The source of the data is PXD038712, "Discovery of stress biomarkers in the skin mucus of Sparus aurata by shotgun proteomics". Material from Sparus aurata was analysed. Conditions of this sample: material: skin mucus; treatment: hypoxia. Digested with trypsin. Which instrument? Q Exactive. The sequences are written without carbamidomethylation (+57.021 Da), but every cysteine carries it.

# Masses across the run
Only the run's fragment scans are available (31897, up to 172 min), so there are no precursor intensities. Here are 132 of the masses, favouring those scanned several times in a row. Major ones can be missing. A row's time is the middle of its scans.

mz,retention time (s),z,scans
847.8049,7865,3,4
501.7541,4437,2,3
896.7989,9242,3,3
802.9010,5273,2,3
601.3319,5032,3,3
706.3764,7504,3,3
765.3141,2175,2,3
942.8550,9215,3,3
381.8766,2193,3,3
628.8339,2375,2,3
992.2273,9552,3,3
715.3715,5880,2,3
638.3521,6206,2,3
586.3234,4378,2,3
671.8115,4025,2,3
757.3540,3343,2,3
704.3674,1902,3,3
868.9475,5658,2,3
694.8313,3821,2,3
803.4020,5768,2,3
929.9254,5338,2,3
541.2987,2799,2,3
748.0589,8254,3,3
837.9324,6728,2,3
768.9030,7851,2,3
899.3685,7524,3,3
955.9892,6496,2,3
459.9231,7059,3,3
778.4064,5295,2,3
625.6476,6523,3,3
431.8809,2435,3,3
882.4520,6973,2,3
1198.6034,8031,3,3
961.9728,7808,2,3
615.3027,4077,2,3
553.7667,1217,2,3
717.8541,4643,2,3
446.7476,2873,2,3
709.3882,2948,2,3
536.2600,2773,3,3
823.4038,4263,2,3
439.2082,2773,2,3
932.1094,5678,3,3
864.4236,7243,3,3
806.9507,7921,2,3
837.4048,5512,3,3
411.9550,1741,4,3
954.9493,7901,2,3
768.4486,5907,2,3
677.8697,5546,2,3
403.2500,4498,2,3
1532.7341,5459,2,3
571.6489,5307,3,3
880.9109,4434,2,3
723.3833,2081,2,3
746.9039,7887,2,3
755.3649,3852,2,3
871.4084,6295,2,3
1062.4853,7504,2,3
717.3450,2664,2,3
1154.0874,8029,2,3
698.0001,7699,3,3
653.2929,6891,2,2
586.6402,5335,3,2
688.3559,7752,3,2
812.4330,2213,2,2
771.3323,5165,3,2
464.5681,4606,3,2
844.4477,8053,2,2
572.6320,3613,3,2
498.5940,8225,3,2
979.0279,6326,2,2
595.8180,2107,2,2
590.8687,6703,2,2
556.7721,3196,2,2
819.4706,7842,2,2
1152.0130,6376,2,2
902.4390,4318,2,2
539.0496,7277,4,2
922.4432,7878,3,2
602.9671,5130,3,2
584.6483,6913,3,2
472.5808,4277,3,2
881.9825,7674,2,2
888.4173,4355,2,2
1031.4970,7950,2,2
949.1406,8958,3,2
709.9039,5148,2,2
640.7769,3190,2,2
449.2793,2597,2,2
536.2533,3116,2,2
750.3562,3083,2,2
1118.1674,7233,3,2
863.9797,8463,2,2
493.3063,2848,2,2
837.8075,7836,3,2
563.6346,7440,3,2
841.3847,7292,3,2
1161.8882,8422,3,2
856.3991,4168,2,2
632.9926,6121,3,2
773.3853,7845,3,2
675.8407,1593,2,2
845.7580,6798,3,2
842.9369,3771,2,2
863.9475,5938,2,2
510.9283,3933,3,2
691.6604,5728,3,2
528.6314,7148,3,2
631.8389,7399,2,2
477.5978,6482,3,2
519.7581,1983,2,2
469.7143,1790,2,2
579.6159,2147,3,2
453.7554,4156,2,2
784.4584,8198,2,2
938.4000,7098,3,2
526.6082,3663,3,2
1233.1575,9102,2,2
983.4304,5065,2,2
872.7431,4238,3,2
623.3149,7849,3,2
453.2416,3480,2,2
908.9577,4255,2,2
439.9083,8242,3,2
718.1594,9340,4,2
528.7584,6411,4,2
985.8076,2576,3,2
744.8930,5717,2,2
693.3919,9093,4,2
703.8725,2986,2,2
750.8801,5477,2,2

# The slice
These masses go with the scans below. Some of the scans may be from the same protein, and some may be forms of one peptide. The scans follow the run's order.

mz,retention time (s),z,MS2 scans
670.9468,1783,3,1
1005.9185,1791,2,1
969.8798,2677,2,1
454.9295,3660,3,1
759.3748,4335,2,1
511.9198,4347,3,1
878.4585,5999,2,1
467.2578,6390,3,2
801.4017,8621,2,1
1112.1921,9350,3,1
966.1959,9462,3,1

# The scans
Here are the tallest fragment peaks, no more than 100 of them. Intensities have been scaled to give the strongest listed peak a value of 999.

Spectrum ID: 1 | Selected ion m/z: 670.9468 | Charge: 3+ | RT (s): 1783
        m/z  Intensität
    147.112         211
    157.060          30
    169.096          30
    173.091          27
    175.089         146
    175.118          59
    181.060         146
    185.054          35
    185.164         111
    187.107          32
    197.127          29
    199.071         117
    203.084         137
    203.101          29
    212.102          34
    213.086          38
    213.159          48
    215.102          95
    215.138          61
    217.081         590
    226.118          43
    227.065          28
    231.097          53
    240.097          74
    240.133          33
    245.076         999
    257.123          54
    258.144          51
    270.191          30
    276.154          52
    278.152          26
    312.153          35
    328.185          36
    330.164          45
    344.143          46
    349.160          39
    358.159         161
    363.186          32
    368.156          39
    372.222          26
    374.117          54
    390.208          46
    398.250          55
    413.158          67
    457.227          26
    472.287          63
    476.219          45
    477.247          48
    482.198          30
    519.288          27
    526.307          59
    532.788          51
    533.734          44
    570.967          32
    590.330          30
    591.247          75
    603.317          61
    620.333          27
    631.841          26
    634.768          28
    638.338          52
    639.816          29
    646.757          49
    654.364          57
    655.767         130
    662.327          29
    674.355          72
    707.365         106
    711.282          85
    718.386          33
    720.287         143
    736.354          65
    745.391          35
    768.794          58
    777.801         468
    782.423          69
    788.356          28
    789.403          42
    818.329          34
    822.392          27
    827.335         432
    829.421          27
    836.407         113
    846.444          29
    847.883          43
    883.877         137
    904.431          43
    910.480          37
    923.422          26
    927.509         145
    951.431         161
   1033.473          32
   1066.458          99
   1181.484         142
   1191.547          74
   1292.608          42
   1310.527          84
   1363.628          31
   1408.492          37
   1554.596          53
Fragment assignments: 147.112 = y1; 363.186 = y3; 519.288 = y4; 620.333 = y5; 707.365 = y6; 836.407 = y7; 951.431 = y8; 476.219 = y8^2; 1066.458 = y9; 533.734 = y9^2; 1181.484 = y10; 591.247 = y10^2; 1310.527 = y11; 655.767 = y11^2; 720.287 = y12^2; 1554.596 = y13; 777.801 = y13^2; 827.335 = y14^2; 883.877 = y15^2; 245.076 = b2; 358.159 = b3; 457.227 = b4; 173.091 = y3-H2O^2; 646.757 = y11-H2O^2; 711.282 = y12-H2O^2; 768.794 = y13-H2O^2; 818.329 = y14-H2O^2; 227.065 = b2-H2O; 217.081 = a2; 330.164 = a3; 185.164 = int. IV-CO; 187.107 = int. VD-CO; 213.159 = int. IV; 215.102 = int. VD; 328.185 = int. IVD; 344.143 = int. VDE; 374.117 = int. DEE
Ranking:
- DEIVDEEDDDESTRTDK - high
Protein: Endoplasmin (HSP90B1, A0A671XH81)

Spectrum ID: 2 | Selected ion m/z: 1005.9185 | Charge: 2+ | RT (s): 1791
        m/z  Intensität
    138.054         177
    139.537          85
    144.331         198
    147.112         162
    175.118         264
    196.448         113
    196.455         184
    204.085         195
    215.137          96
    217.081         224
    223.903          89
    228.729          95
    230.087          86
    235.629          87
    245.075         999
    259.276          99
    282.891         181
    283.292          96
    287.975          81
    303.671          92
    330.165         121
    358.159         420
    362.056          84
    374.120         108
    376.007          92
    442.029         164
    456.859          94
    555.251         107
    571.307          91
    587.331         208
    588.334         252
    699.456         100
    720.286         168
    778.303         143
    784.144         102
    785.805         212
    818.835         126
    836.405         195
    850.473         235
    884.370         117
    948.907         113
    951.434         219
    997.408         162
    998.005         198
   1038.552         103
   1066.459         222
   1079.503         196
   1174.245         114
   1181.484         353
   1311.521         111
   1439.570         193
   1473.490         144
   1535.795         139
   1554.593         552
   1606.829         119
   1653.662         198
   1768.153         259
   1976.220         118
Same neutral mass as scan 1, in a different charge state and at about the same time. Recurring here: that scan's b3, y1, y7, y8, y9, y10, y12^2 and y13.
Fragment assignments: 147.112 = y1; 836.405 = y7; 951.434 = y8; 1066.459 = y9; 1181.484 = y10; 1439.570 = y12; 720.286 = y12^2; 1554.593 = y13; 1653.662 = y14; 245.075 = b2; 358.159 = b3; 217.081 = a2; 330.165 = a3; 374.120 = int. DEE
Ranking:
- DEIVDEEDDDESTRTDK - high
Protein: Endoplasmin (HSP90B1, A0A671XH81)

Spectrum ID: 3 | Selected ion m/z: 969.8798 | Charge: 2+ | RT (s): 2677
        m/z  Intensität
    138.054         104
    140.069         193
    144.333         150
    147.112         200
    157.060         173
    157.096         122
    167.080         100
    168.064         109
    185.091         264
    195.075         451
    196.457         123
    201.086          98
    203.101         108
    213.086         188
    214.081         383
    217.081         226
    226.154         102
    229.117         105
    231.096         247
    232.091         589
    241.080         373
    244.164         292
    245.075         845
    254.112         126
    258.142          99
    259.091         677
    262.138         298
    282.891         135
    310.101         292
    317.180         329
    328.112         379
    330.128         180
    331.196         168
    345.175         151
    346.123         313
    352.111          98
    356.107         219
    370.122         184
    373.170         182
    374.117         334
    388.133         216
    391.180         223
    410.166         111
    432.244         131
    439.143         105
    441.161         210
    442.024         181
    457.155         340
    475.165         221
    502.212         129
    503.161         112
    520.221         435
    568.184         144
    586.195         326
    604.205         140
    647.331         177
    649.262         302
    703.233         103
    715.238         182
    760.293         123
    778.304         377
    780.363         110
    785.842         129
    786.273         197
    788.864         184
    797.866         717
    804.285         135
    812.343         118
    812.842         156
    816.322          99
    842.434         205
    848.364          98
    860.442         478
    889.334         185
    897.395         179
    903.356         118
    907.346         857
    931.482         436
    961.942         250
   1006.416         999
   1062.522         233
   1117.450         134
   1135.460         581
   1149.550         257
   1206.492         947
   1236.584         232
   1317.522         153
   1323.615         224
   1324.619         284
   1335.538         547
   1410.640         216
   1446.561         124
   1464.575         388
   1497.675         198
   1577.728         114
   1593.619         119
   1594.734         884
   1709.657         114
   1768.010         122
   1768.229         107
Fragment assignments: 147.112 = y1; 262.138 = y2; 391.180 = y3; 520.221 = y4; 649.262 = y5; 778.304 = y6; 907.346 = y7; 1006.416 = y8; 1135.460 = y9; 1206.492 = y10; 1335.538 = y11; 1464.575 = y12; 1593.619 = y13; 231.096 = b2; 346.123 = b3; 475.165 = b4; 604.205 = b5; 804.285 = b7; 373.170 = y3-H2O; 502.212 = y4-H2O; 760.293 = y6-H2O; 889.334 = y7-H2O; 1117.450 = y9-H2O; 1317.522 = y11-H2O; 1446.561 = y12-H2O; 213.086 = b2-H2O; 328.112 = b3-H2O; 457.155 = b4-H2O; 586.195 = b5-H2O; 715.238 = b6-H2O; 786.273 = b7-H2O; 203.101 = a2; 330.128 = int. EEA; 356.107 = int. DEE-H2O; 370.122 = int. EEE-H2O; 374.117 = int. DEE; 388.133 = int. EEE; 503.161 = int. DEEE
Ranking:
- ETDEEEAEVEEEEEDK - high
Protein: Endoplasmin (HSP90B1, A0A671XH81)

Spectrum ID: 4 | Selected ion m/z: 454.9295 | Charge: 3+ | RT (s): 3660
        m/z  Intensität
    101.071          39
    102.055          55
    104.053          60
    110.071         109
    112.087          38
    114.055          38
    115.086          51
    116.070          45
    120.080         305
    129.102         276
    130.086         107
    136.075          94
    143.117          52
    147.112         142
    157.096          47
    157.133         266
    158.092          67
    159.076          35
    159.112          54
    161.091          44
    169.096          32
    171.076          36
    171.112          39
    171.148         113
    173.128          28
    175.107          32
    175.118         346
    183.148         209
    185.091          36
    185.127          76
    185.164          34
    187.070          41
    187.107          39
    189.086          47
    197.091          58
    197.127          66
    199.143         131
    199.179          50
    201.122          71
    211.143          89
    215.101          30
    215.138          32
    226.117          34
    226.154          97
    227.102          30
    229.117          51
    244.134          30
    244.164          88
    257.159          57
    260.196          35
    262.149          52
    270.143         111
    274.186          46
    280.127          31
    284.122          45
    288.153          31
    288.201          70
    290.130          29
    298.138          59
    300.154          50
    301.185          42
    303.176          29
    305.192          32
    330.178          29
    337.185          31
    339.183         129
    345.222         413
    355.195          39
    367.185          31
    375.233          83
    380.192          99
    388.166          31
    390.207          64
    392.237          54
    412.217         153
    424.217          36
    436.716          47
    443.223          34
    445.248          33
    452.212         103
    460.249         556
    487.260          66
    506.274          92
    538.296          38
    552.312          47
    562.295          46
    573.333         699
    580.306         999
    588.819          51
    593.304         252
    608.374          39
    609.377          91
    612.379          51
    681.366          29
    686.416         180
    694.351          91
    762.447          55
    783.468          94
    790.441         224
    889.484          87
Fragment assignments: 175.118 = y1; 274.186 = y2; 345.222 = y3; 460.249 = y4; 573.333 = y5; 686.416 = y6; 783.468 = y7; 392.237 = y7^2; 226.154 = b2; 355.195 = b3; 412.217 = b4; 580.306 = b6; 339.183 = b7^2; 790.441 = b8; 158.092 = y1-NH3; 257.159 = y2-NH3; 443.223 = y4-NH3; 337.185 = b3-H2O; 169.096 = b3-H2O^2; 562.295 = b6-H2O; 330.178 = b7-H2O^2; 552.312 = a6; 762.447 = a8; 143.117 = int. AV-CO; 159.076 = int. EG-CO; 171.112 = int. AV; 183.148 = int. PI-CO; 187.070 = int. EG; 201.122 = int. ID-CO; 211.143 = int. PI; 226.117 = int. GPA; 227.102 = int. PE; 229.117 = int. ID; 284.122 = int. PEG; 300.154 = int. IDA; 452.212 = int. PEGPA; 102.055 = immonium E; 112.087 = immonium R-NH3
Ranking:
- KPEGPAPIIDAVR - high
Protein: Large ribosomal subunit protein uL15 (RPL27A, A0A671YIZ3)

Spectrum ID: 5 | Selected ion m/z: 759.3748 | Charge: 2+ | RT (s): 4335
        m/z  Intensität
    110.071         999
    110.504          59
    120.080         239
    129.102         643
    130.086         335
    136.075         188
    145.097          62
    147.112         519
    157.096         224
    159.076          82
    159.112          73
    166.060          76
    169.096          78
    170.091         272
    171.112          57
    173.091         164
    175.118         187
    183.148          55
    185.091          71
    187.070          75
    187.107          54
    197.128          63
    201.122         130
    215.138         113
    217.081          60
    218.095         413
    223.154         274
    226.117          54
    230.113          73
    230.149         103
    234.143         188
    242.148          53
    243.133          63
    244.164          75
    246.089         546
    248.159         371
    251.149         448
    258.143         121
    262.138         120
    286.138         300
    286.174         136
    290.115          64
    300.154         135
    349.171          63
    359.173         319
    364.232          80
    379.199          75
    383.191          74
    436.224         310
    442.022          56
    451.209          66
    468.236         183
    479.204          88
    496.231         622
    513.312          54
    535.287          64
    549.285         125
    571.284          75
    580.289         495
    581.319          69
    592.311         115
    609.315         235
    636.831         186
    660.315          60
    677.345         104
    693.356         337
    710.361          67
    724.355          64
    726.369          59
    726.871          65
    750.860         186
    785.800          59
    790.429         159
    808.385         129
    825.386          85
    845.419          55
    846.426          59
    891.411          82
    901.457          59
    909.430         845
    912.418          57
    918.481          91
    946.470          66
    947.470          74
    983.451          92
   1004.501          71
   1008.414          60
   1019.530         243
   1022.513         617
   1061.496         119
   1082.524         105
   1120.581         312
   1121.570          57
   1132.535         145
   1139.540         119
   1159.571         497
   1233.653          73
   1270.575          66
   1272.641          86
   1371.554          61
Fragment assignments: 147.112 = y1; 248.159 = y2; 379.199 = y3; 436.224 = y4; 535.287 = y5; 592.311 = y6; 693.356 = y7; 808.385 = y8; 909.430 = y9; 1022.513 = y10; 1159.571 = y11; 580.289 = y11^2; 636.831 = y12^2; 246.089 = b2; 359.173 = b3; 496.231 = b4; 609.315 = b5; 710.361 = b6; 825.386 = b7; 983.451 = b9; 1082.524 = b10; 1139.540 = b11; 1270.575 = b12; 129.102 = y1-H2O; 130.086 = y1-NH3; 230.149 = y2-H2O; 891.411 = y9-H2O; 1004.501 = y10-H2O; 571.284 = y11-H2O^2; 479.204 = b4-NH3; 218.095 = a2; 468.236 = a4; 581.319 = a5; 750.860 = precursor-NH3^2; 157.096 = int. GV; 159.076 = int. TG; 197.128 = int. IT-H2O; 215.138 = int. IT; 217.081 = int. TD; 223.154 = int. LH-CO; 251.149 = int. LH; 258.143 = int. TGV; 290.115 = int. GMT; 364.232 = int. LHI; 110.071 = immonium H
Ranking:
- NMLHITDTGVGMTK - high
Protein: Endoplasmin (HSP90B1, A0A671XH81)

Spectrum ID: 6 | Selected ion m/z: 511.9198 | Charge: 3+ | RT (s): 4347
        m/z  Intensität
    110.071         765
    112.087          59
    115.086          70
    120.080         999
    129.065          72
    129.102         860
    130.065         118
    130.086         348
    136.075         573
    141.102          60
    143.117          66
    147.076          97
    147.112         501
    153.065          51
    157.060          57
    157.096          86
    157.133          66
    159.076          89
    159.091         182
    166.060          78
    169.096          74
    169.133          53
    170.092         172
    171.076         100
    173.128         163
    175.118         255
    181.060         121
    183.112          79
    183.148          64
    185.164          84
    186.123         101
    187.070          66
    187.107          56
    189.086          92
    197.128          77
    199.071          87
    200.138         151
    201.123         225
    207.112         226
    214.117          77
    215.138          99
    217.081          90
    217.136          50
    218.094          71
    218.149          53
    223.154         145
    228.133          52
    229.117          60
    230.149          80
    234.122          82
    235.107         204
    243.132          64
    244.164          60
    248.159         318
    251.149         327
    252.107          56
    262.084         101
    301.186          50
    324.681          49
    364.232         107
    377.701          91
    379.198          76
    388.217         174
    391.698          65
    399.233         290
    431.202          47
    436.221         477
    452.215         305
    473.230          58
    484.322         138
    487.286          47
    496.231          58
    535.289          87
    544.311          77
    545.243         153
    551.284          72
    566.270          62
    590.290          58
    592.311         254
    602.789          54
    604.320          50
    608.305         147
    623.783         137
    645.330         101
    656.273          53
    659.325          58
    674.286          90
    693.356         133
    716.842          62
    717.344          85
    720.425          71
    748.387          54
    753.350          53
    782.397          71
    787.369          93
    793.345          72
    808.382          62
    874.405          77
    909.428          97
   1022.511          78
Against scan 5, this peptide measures about 16.00 Da heavier. Shared peaks include scan 5's y3, y4, y5, y6, y7, y8, y9 and y10. Shifted by that mass: scan 5's b2 to 262.084.
Fragment assignments: 147.112 = y1; 248.159 = y2; 379.198 = y3; 436.221 = y4; 535.289 = y5; 592.311 = y6; 693.356 = y7; 808.382 = y8; 909.428 = y9; 1022.511 = y10; 262.084 = b2; 129.102 = y1-H2O; 130.086 = y1-NH3; 230.149 = y2-H2O; 214.117 = int. GVG; 364.232 = int. LHI; 110.071 = immonium H
Ranking:
- NM[+15.9949]LHITDTGVGMTK - high
Protein: Endoplasmin (HSP90B1, A0A671XH81)

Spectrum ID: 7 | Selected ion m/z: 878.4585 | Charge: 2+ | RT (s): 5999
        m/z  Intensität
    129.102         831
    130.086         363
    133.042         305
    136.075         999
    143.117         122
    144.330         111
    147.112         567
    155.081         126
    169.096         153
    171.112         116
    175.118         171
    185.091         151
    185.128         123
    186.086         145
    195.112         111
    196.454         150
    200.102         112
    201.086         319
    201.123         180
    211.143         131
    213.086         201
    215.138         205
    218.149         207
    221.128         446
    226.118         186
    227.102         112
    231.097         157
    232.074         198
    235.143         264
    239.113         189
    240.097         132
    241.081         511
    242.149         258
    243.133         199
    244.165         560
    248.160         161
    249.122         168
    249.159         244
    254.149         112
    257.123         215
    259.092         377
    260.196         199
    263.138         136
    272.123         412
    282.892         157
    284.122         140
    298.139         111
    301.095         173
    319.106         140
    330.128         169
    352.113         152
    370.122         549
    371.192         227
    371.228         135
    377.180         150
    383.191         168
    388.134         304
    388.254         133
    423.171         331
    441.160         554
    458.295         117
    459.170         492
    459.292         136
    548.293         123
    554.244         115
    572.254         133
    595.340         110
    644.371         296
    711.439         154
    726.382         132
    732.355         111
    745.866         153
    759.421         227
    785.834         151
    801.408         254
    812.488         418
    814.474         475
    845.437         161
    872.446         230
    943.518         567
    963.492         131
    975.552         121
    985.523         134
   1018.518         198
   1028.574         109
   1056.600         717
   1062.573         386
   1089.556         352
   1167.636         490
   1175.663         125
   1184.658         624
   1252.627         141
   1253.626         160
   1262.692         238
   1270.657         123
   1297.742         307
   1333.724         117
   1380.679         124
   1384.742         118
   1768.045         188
Fragment assignments: 147.112 = y1; 260.196 = y2; 388.254 = y3; 459.292 = y4; 644.371 = y6; 814.474 = y8; 943.518 = y9; 1056.600 = y10; 1184.658 = y11; 1297.742 = y12; 259.092 = b2; 388.134 = b3; 459.170 = b4; 572.254 = b5; 129.102 = y1-H2O; 130.086 = y1-NH3; 371.228 = y3-NH3; 1167.636 = y11-NH3; 241.081 = b2-H2O; 370.122 = b3-H2O; 441.160 = b4-H2O; 554.244 = b5-H2O; 231.097 = a2; 257.123 = int. NAA; 330.128 = int. EEA; 371.192 = int. QLE
Ranking:
- EEEAIQLEGLNAAQIK - high
Protein: Endoplasmin (HSP90B1, A0A671XH81)

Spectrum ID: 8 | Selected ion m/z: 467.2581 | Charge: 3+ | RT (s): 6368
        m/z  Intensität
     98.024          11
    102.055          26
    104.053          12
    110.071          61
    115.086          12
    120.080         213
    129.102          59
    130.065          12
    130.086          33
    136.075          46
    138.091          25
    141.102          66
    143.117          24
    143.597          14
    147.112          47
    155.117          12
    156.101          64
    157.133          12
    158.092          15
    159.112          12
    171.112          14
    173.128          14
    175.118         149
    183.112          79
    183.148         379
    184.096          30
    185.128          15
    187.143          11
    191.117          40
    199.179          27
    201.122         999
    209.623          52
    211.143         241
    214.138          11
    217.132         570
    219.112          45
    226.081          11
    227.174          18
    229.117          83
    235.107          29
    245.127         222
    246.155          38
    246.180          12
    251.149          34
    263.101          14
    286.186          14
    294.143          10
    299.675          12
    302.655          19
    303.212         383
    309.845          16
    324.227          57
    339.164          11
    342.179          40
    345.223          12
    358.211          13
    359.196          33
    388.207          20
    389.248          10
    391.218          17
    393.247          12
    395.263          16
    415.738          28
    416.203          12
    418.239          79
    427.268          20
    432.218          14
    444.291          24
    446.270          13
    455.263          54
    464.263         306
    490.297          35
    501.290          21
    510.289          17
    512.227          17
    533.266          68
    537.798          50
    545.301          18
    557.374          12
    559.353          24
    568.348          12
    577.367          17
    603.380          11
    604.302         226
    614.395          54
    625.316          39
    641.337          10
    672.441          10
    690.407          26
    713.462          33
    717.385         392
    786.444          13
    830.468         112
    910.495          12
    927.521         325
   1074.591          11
Fragment assignments: 175.118 = y1; 303.212 = y2; 418.239 = y3; 209.623 = y3^2; 533.266 = y4; 604.302 = y5; 302.655 = y5^2; 717.385 = y6; 359.196 = y6^2; 830.468 = y7; 415.738 = y7^2; 927.521 = y8; 464.263 = y8^2; 1074.591 = y9; 537.798 = y9^2; 391.218 = y10^3; 229.117 = b2; 158.092 = y1-NH3; 286.186 = y2-NH3; 143.597 = y2-NH3^2; 294.143 = y5-NH3^2; 910.495 = y8-NH3; 455.263 = y8-H2O^2; 201.122 = a2; 157.133 = int. IA-CO; 183.148 = int. LP-CO; 185.128 = int. IA; 199.179 = int. II-CO; 211.143 = int. LP; 217.132 = int. PF-CO; 227.174 = int. II; 245.127 = int. PF; 324.227 = int. PII; 342.179 = int. PFP; 358.211 = int. LPF; 395.263 = int. PIIA; 510.289 = int. PIIAD; 568.348 = int. PFPII; 625.316 = int. PIIADD; 120.080 = immonium F
Ranking:
- DLPFPIIADDKR - high
Protein: Peroxiredoxin-6 (prdx6, A0A671V7L5)

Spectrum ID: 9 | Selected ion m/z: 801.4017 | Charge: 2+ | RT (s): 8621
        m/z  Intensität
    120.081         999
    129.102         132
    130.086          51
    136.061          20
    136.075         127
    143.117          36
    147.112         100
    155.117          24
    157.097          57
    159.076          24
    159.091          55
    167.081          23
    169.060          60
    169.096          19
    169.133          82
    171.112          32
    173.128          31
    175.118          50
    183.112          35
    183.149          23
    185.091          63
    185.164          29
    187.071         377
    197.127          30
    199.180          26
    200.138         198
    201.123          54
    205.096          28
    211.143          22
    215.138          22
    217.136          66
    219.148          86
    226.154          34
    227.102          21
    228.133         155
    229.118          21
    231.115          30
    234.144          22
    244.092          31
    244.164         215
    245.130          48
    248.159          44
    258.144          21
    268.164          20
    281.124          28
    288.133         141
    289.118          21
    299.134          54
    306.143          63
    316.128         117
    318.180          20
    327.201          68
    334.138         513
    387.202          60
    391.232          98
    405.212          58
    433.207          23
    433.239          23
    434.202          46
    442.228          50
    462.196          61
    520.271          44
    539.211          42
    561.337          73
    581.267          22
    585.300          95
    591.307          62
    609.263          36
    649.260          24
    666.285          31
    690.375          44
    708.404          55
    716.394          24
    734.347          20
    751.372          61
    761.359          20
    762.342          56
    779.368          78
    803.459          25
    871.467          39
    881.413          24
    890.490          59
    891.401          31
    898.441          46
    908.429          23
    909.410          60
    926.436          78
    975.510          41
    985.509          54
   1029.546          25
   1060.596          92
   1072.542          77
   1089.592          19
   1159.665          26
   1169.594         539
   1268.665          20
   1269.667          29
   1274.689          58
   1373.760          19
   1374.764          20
Fragment assignments: 147.112 = y1; 244.164 = y2; 391.232 = y3; 561.337 = y5; 708.404 = y6; 871.467 = y7; 985.509 = y8; 1072.542 = y9; 1169.594 = y10; 585.300 = y10^2; 1268.665 = y11; 187.071 = b2; 334.138 = b3; 433.207 = b4; 129.102 = y1-H2O; 130.086 = y1-NH3; 226.154 = y2-H2O; 169.060 = b2-H2O; 316.128 = b3-H2O; 159.076 = a2; 306.143 = a3; 405.212 = a4; 143.117 = int. GL-CO; 157.097 = int. PS-CO; 167.081 = int. PS-H2O; 169.133 = int. VP-CO; 171.112 = int. GL; 185.091 = int. PS; 197.127 = int. VP; 205.096 = int. GF; 281.124 = int. PSN-H2O; 299.134 = int. PSN; 318.180 = int. FGL; 462.196 = int. PSNY; 609.263 = int. PSNYF; 666.285 = int. PSNYFG; 120.081 = immonium F; 136.075 = immonium Y; 1269.667 = y11 isotope
Ranking:
- EGFVPSNYFGLFPK - high
Protein: Protein phosphatase 1, regulatory subunit 13 like (ppp1r13l, A0A671XLK4)

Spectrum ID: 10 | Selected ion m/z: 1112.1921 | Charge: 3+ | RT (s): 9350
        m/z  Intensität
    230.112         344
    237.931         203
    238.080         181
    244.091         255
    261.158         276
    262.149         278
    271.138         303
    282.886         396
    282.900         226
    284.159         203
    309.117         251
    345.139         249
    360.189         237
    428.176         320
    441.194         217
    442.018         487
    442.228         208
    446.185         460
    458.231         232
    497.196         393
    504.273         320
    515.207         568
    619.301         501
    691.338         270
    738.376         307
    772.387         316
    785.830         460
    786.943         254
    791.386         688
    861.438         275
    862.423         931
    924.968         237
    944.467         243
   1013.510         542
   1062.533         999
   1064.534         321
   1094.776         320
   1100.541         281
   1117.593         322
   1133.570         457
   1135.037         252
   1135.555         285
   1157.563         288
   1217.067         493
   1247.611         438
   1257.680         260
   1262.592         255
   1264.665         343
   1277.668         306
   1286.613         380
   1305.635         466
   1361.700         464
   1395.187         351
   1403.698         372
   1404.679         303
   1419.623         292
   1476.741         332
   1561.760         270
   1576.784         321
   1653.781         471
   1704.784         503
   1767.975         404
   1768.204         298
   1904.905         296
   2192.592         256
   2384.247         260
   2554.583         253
Fragment assignments: 262.149 = y2; 504.273 = y4; 619.301 = y5; 791.386 = y7; 862.423 = y8; 1062.533 = y10; 1133.570 = y11; 1247.611 = y12; 1704.784 = y16; 1904.905 = y18; 345.139 = b3; 446.185 = b4; 428.176 = b4-H2O; 515.207 = b5-H2O
Ranking:
- [+42.0106]-SSQTSFGSSMLFQSINDDLNASLATADELSR - fairly high
Protein: Protein phosphatase 1, regulatory subunit 13 like (ppp1r13l, A0A671XLK4)

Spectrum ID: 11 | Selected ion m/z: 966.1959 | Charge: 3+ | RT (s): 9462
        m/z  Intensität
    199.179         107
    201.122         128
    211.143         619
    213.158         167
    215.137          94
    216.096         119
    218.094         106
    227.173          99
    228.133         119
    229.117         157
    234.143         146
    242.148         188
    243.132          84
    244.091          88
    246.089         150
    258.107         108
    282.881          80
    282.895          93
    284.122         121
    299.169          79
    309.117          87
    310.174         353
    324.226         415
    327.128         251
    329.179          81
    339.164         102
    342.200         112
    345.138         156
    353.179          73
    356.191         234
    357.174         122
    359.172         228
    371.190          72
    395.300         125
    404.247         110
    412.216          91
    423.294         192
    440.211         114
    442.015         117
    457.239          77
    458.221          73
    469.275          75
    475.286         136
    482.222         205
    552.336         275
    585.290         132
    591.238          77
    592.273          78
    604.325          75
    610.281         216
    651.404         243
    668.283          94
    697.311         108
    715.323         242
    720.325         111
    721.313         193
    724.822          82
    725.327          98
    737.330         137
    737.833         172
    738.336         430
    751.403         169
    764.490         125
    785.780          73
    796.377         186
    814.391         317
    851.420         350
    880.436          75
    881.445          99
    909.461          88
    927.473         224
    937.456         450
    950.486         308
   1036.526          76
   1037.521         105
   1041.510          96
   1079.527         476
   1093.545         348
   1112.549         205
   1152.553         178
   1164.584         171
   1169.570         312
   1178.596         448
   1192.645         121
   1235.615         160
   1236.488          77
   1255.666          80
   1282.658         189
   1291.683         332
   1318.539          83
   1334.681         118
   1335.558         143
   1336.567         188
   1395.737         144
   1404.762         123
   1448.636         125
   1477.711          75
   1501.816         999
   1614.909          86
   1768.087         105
Fragment assignments: 310.174 = y2; 482.222 = y4; 610.281 = y5; 738.336 = y6; 851.420 = y7; 950.486 = y8; 1079.527 = y9; 1178.596 = y10; 1291.683 = y11; 1404.762 = y12; 1501.816 = y13; 1614.909 = y14; 345.138 = b3; 458.221 = b4; 715.323 = b6; 814.391 = b7; 927.473 = b8; 1041.510 = b9; 1112.549 = b10; 1169.570 = b11; 1282.658 = b12; 1395.737 = b13; 592.273 = y5-H2O; 720.325 = y6-H2O; 721.313 = y6-NH3; 327.128 = b3-H2O; 440.211 = b4-H2O; 697.311 = b6-H2O; 796.377 = b7-H2O; 909.461 = b8-H2O; 1152.553 = b11-NH3; 199.179 = int. LI-CO; 201.122 = int. EV-CO; 211.143 = int. IP; 213.158 = int. VI; 216.096 = int. SQ; 227.173 = int. LI; 228.133 = int. IN; 229.117 = int. EV; 242.148 = int. QI; 258.107 = int. QE; 299.169 = int. INA; 324.226 = int. LIP; 329.179 = int. SQI; 339.164 = int. QEV-H2O; 342.200 = int. EVI; 353.179 = int. IQE-H2O; 356.191 = int. INAG; 357.174 = int. QEV; 371.190 = int. IQE; 423.294 = int. PILV; 457.239 = int. SQIQ; 469.275 = int. VLQQ; 552.336 = int. PILVE; 651.404 = int. PILVEV
Ranking:
- ESQIQEVINAGLIPILVEVLQQGDYK - high
Protein: Importin subunit alpha (KPNA2, A0A671TQX5)
Another precursor seems to contribute: NMITGTSQADCGVLIVAAGVGEFEAGISK (3+, m/z 965.82): 234.143 = y2; 246.089 = b2; 359.172 = b3; 404.247 = y4; 475.286 = y5; 604.325 = y6; 880.436 = y8; 937.456 = y9; 1036.526 = y10; 1093.545 = y11; 1164.584 = y12; 1235.615 = y13; 1236.488 = b12; 1334.681 = y14; 1335.558 = b13; 1448.636 = b14

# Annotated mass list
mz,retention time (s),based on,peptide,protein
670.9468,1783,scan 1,DEIVDEEDDDESTRTDK,HSP90B1
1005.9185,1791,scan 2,DEIVDEEDDDESTRTDK,HSP90B1
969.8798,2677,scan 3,ETDEEEAEVEEEEEDK,HSP90B1
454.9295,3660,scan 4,KPEGPAPIIDAVR,RPL27A
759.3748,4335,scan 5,NMLHITDTGVGMTK,HSP90B1
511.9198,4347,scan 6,NM[+15.9949]LHITDTGVGMTK,HSP90B1
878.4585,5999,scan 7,EEEAIQLEGLNAAQIK,HSP90B1
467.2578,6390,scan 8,DLPFPIIADDKR,prdx6
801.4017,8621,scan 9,EGFVPSNYFGLFPK,ppp1r13l
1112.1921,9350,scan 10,[+42.0106]-SSQTSFGSSMLFQSINDDLNASLATADELSR,ppp1r13l
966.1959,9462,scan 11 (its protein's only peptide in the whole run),ESQIQEVINAGLIPILVEVLQQGDYK,KPNA2 (rests on one peptide)

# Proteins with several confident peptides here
- Scans 1, 2, 3, 5, 6 and 7: 4 peptides of Endoplasmin (HSP90B1, A0A671XH81). These scans cover residues 52-67, 143-156, 306-321 and 788-804 of its 840 residues.
- Scans 9 and 10: 2 peptides of Protein phosphatase 1, regulatory subunit 13 like (ppp1r13l, A0A671XLK4). These scans cover residues 2-32 and 776-789 of its 796 residues.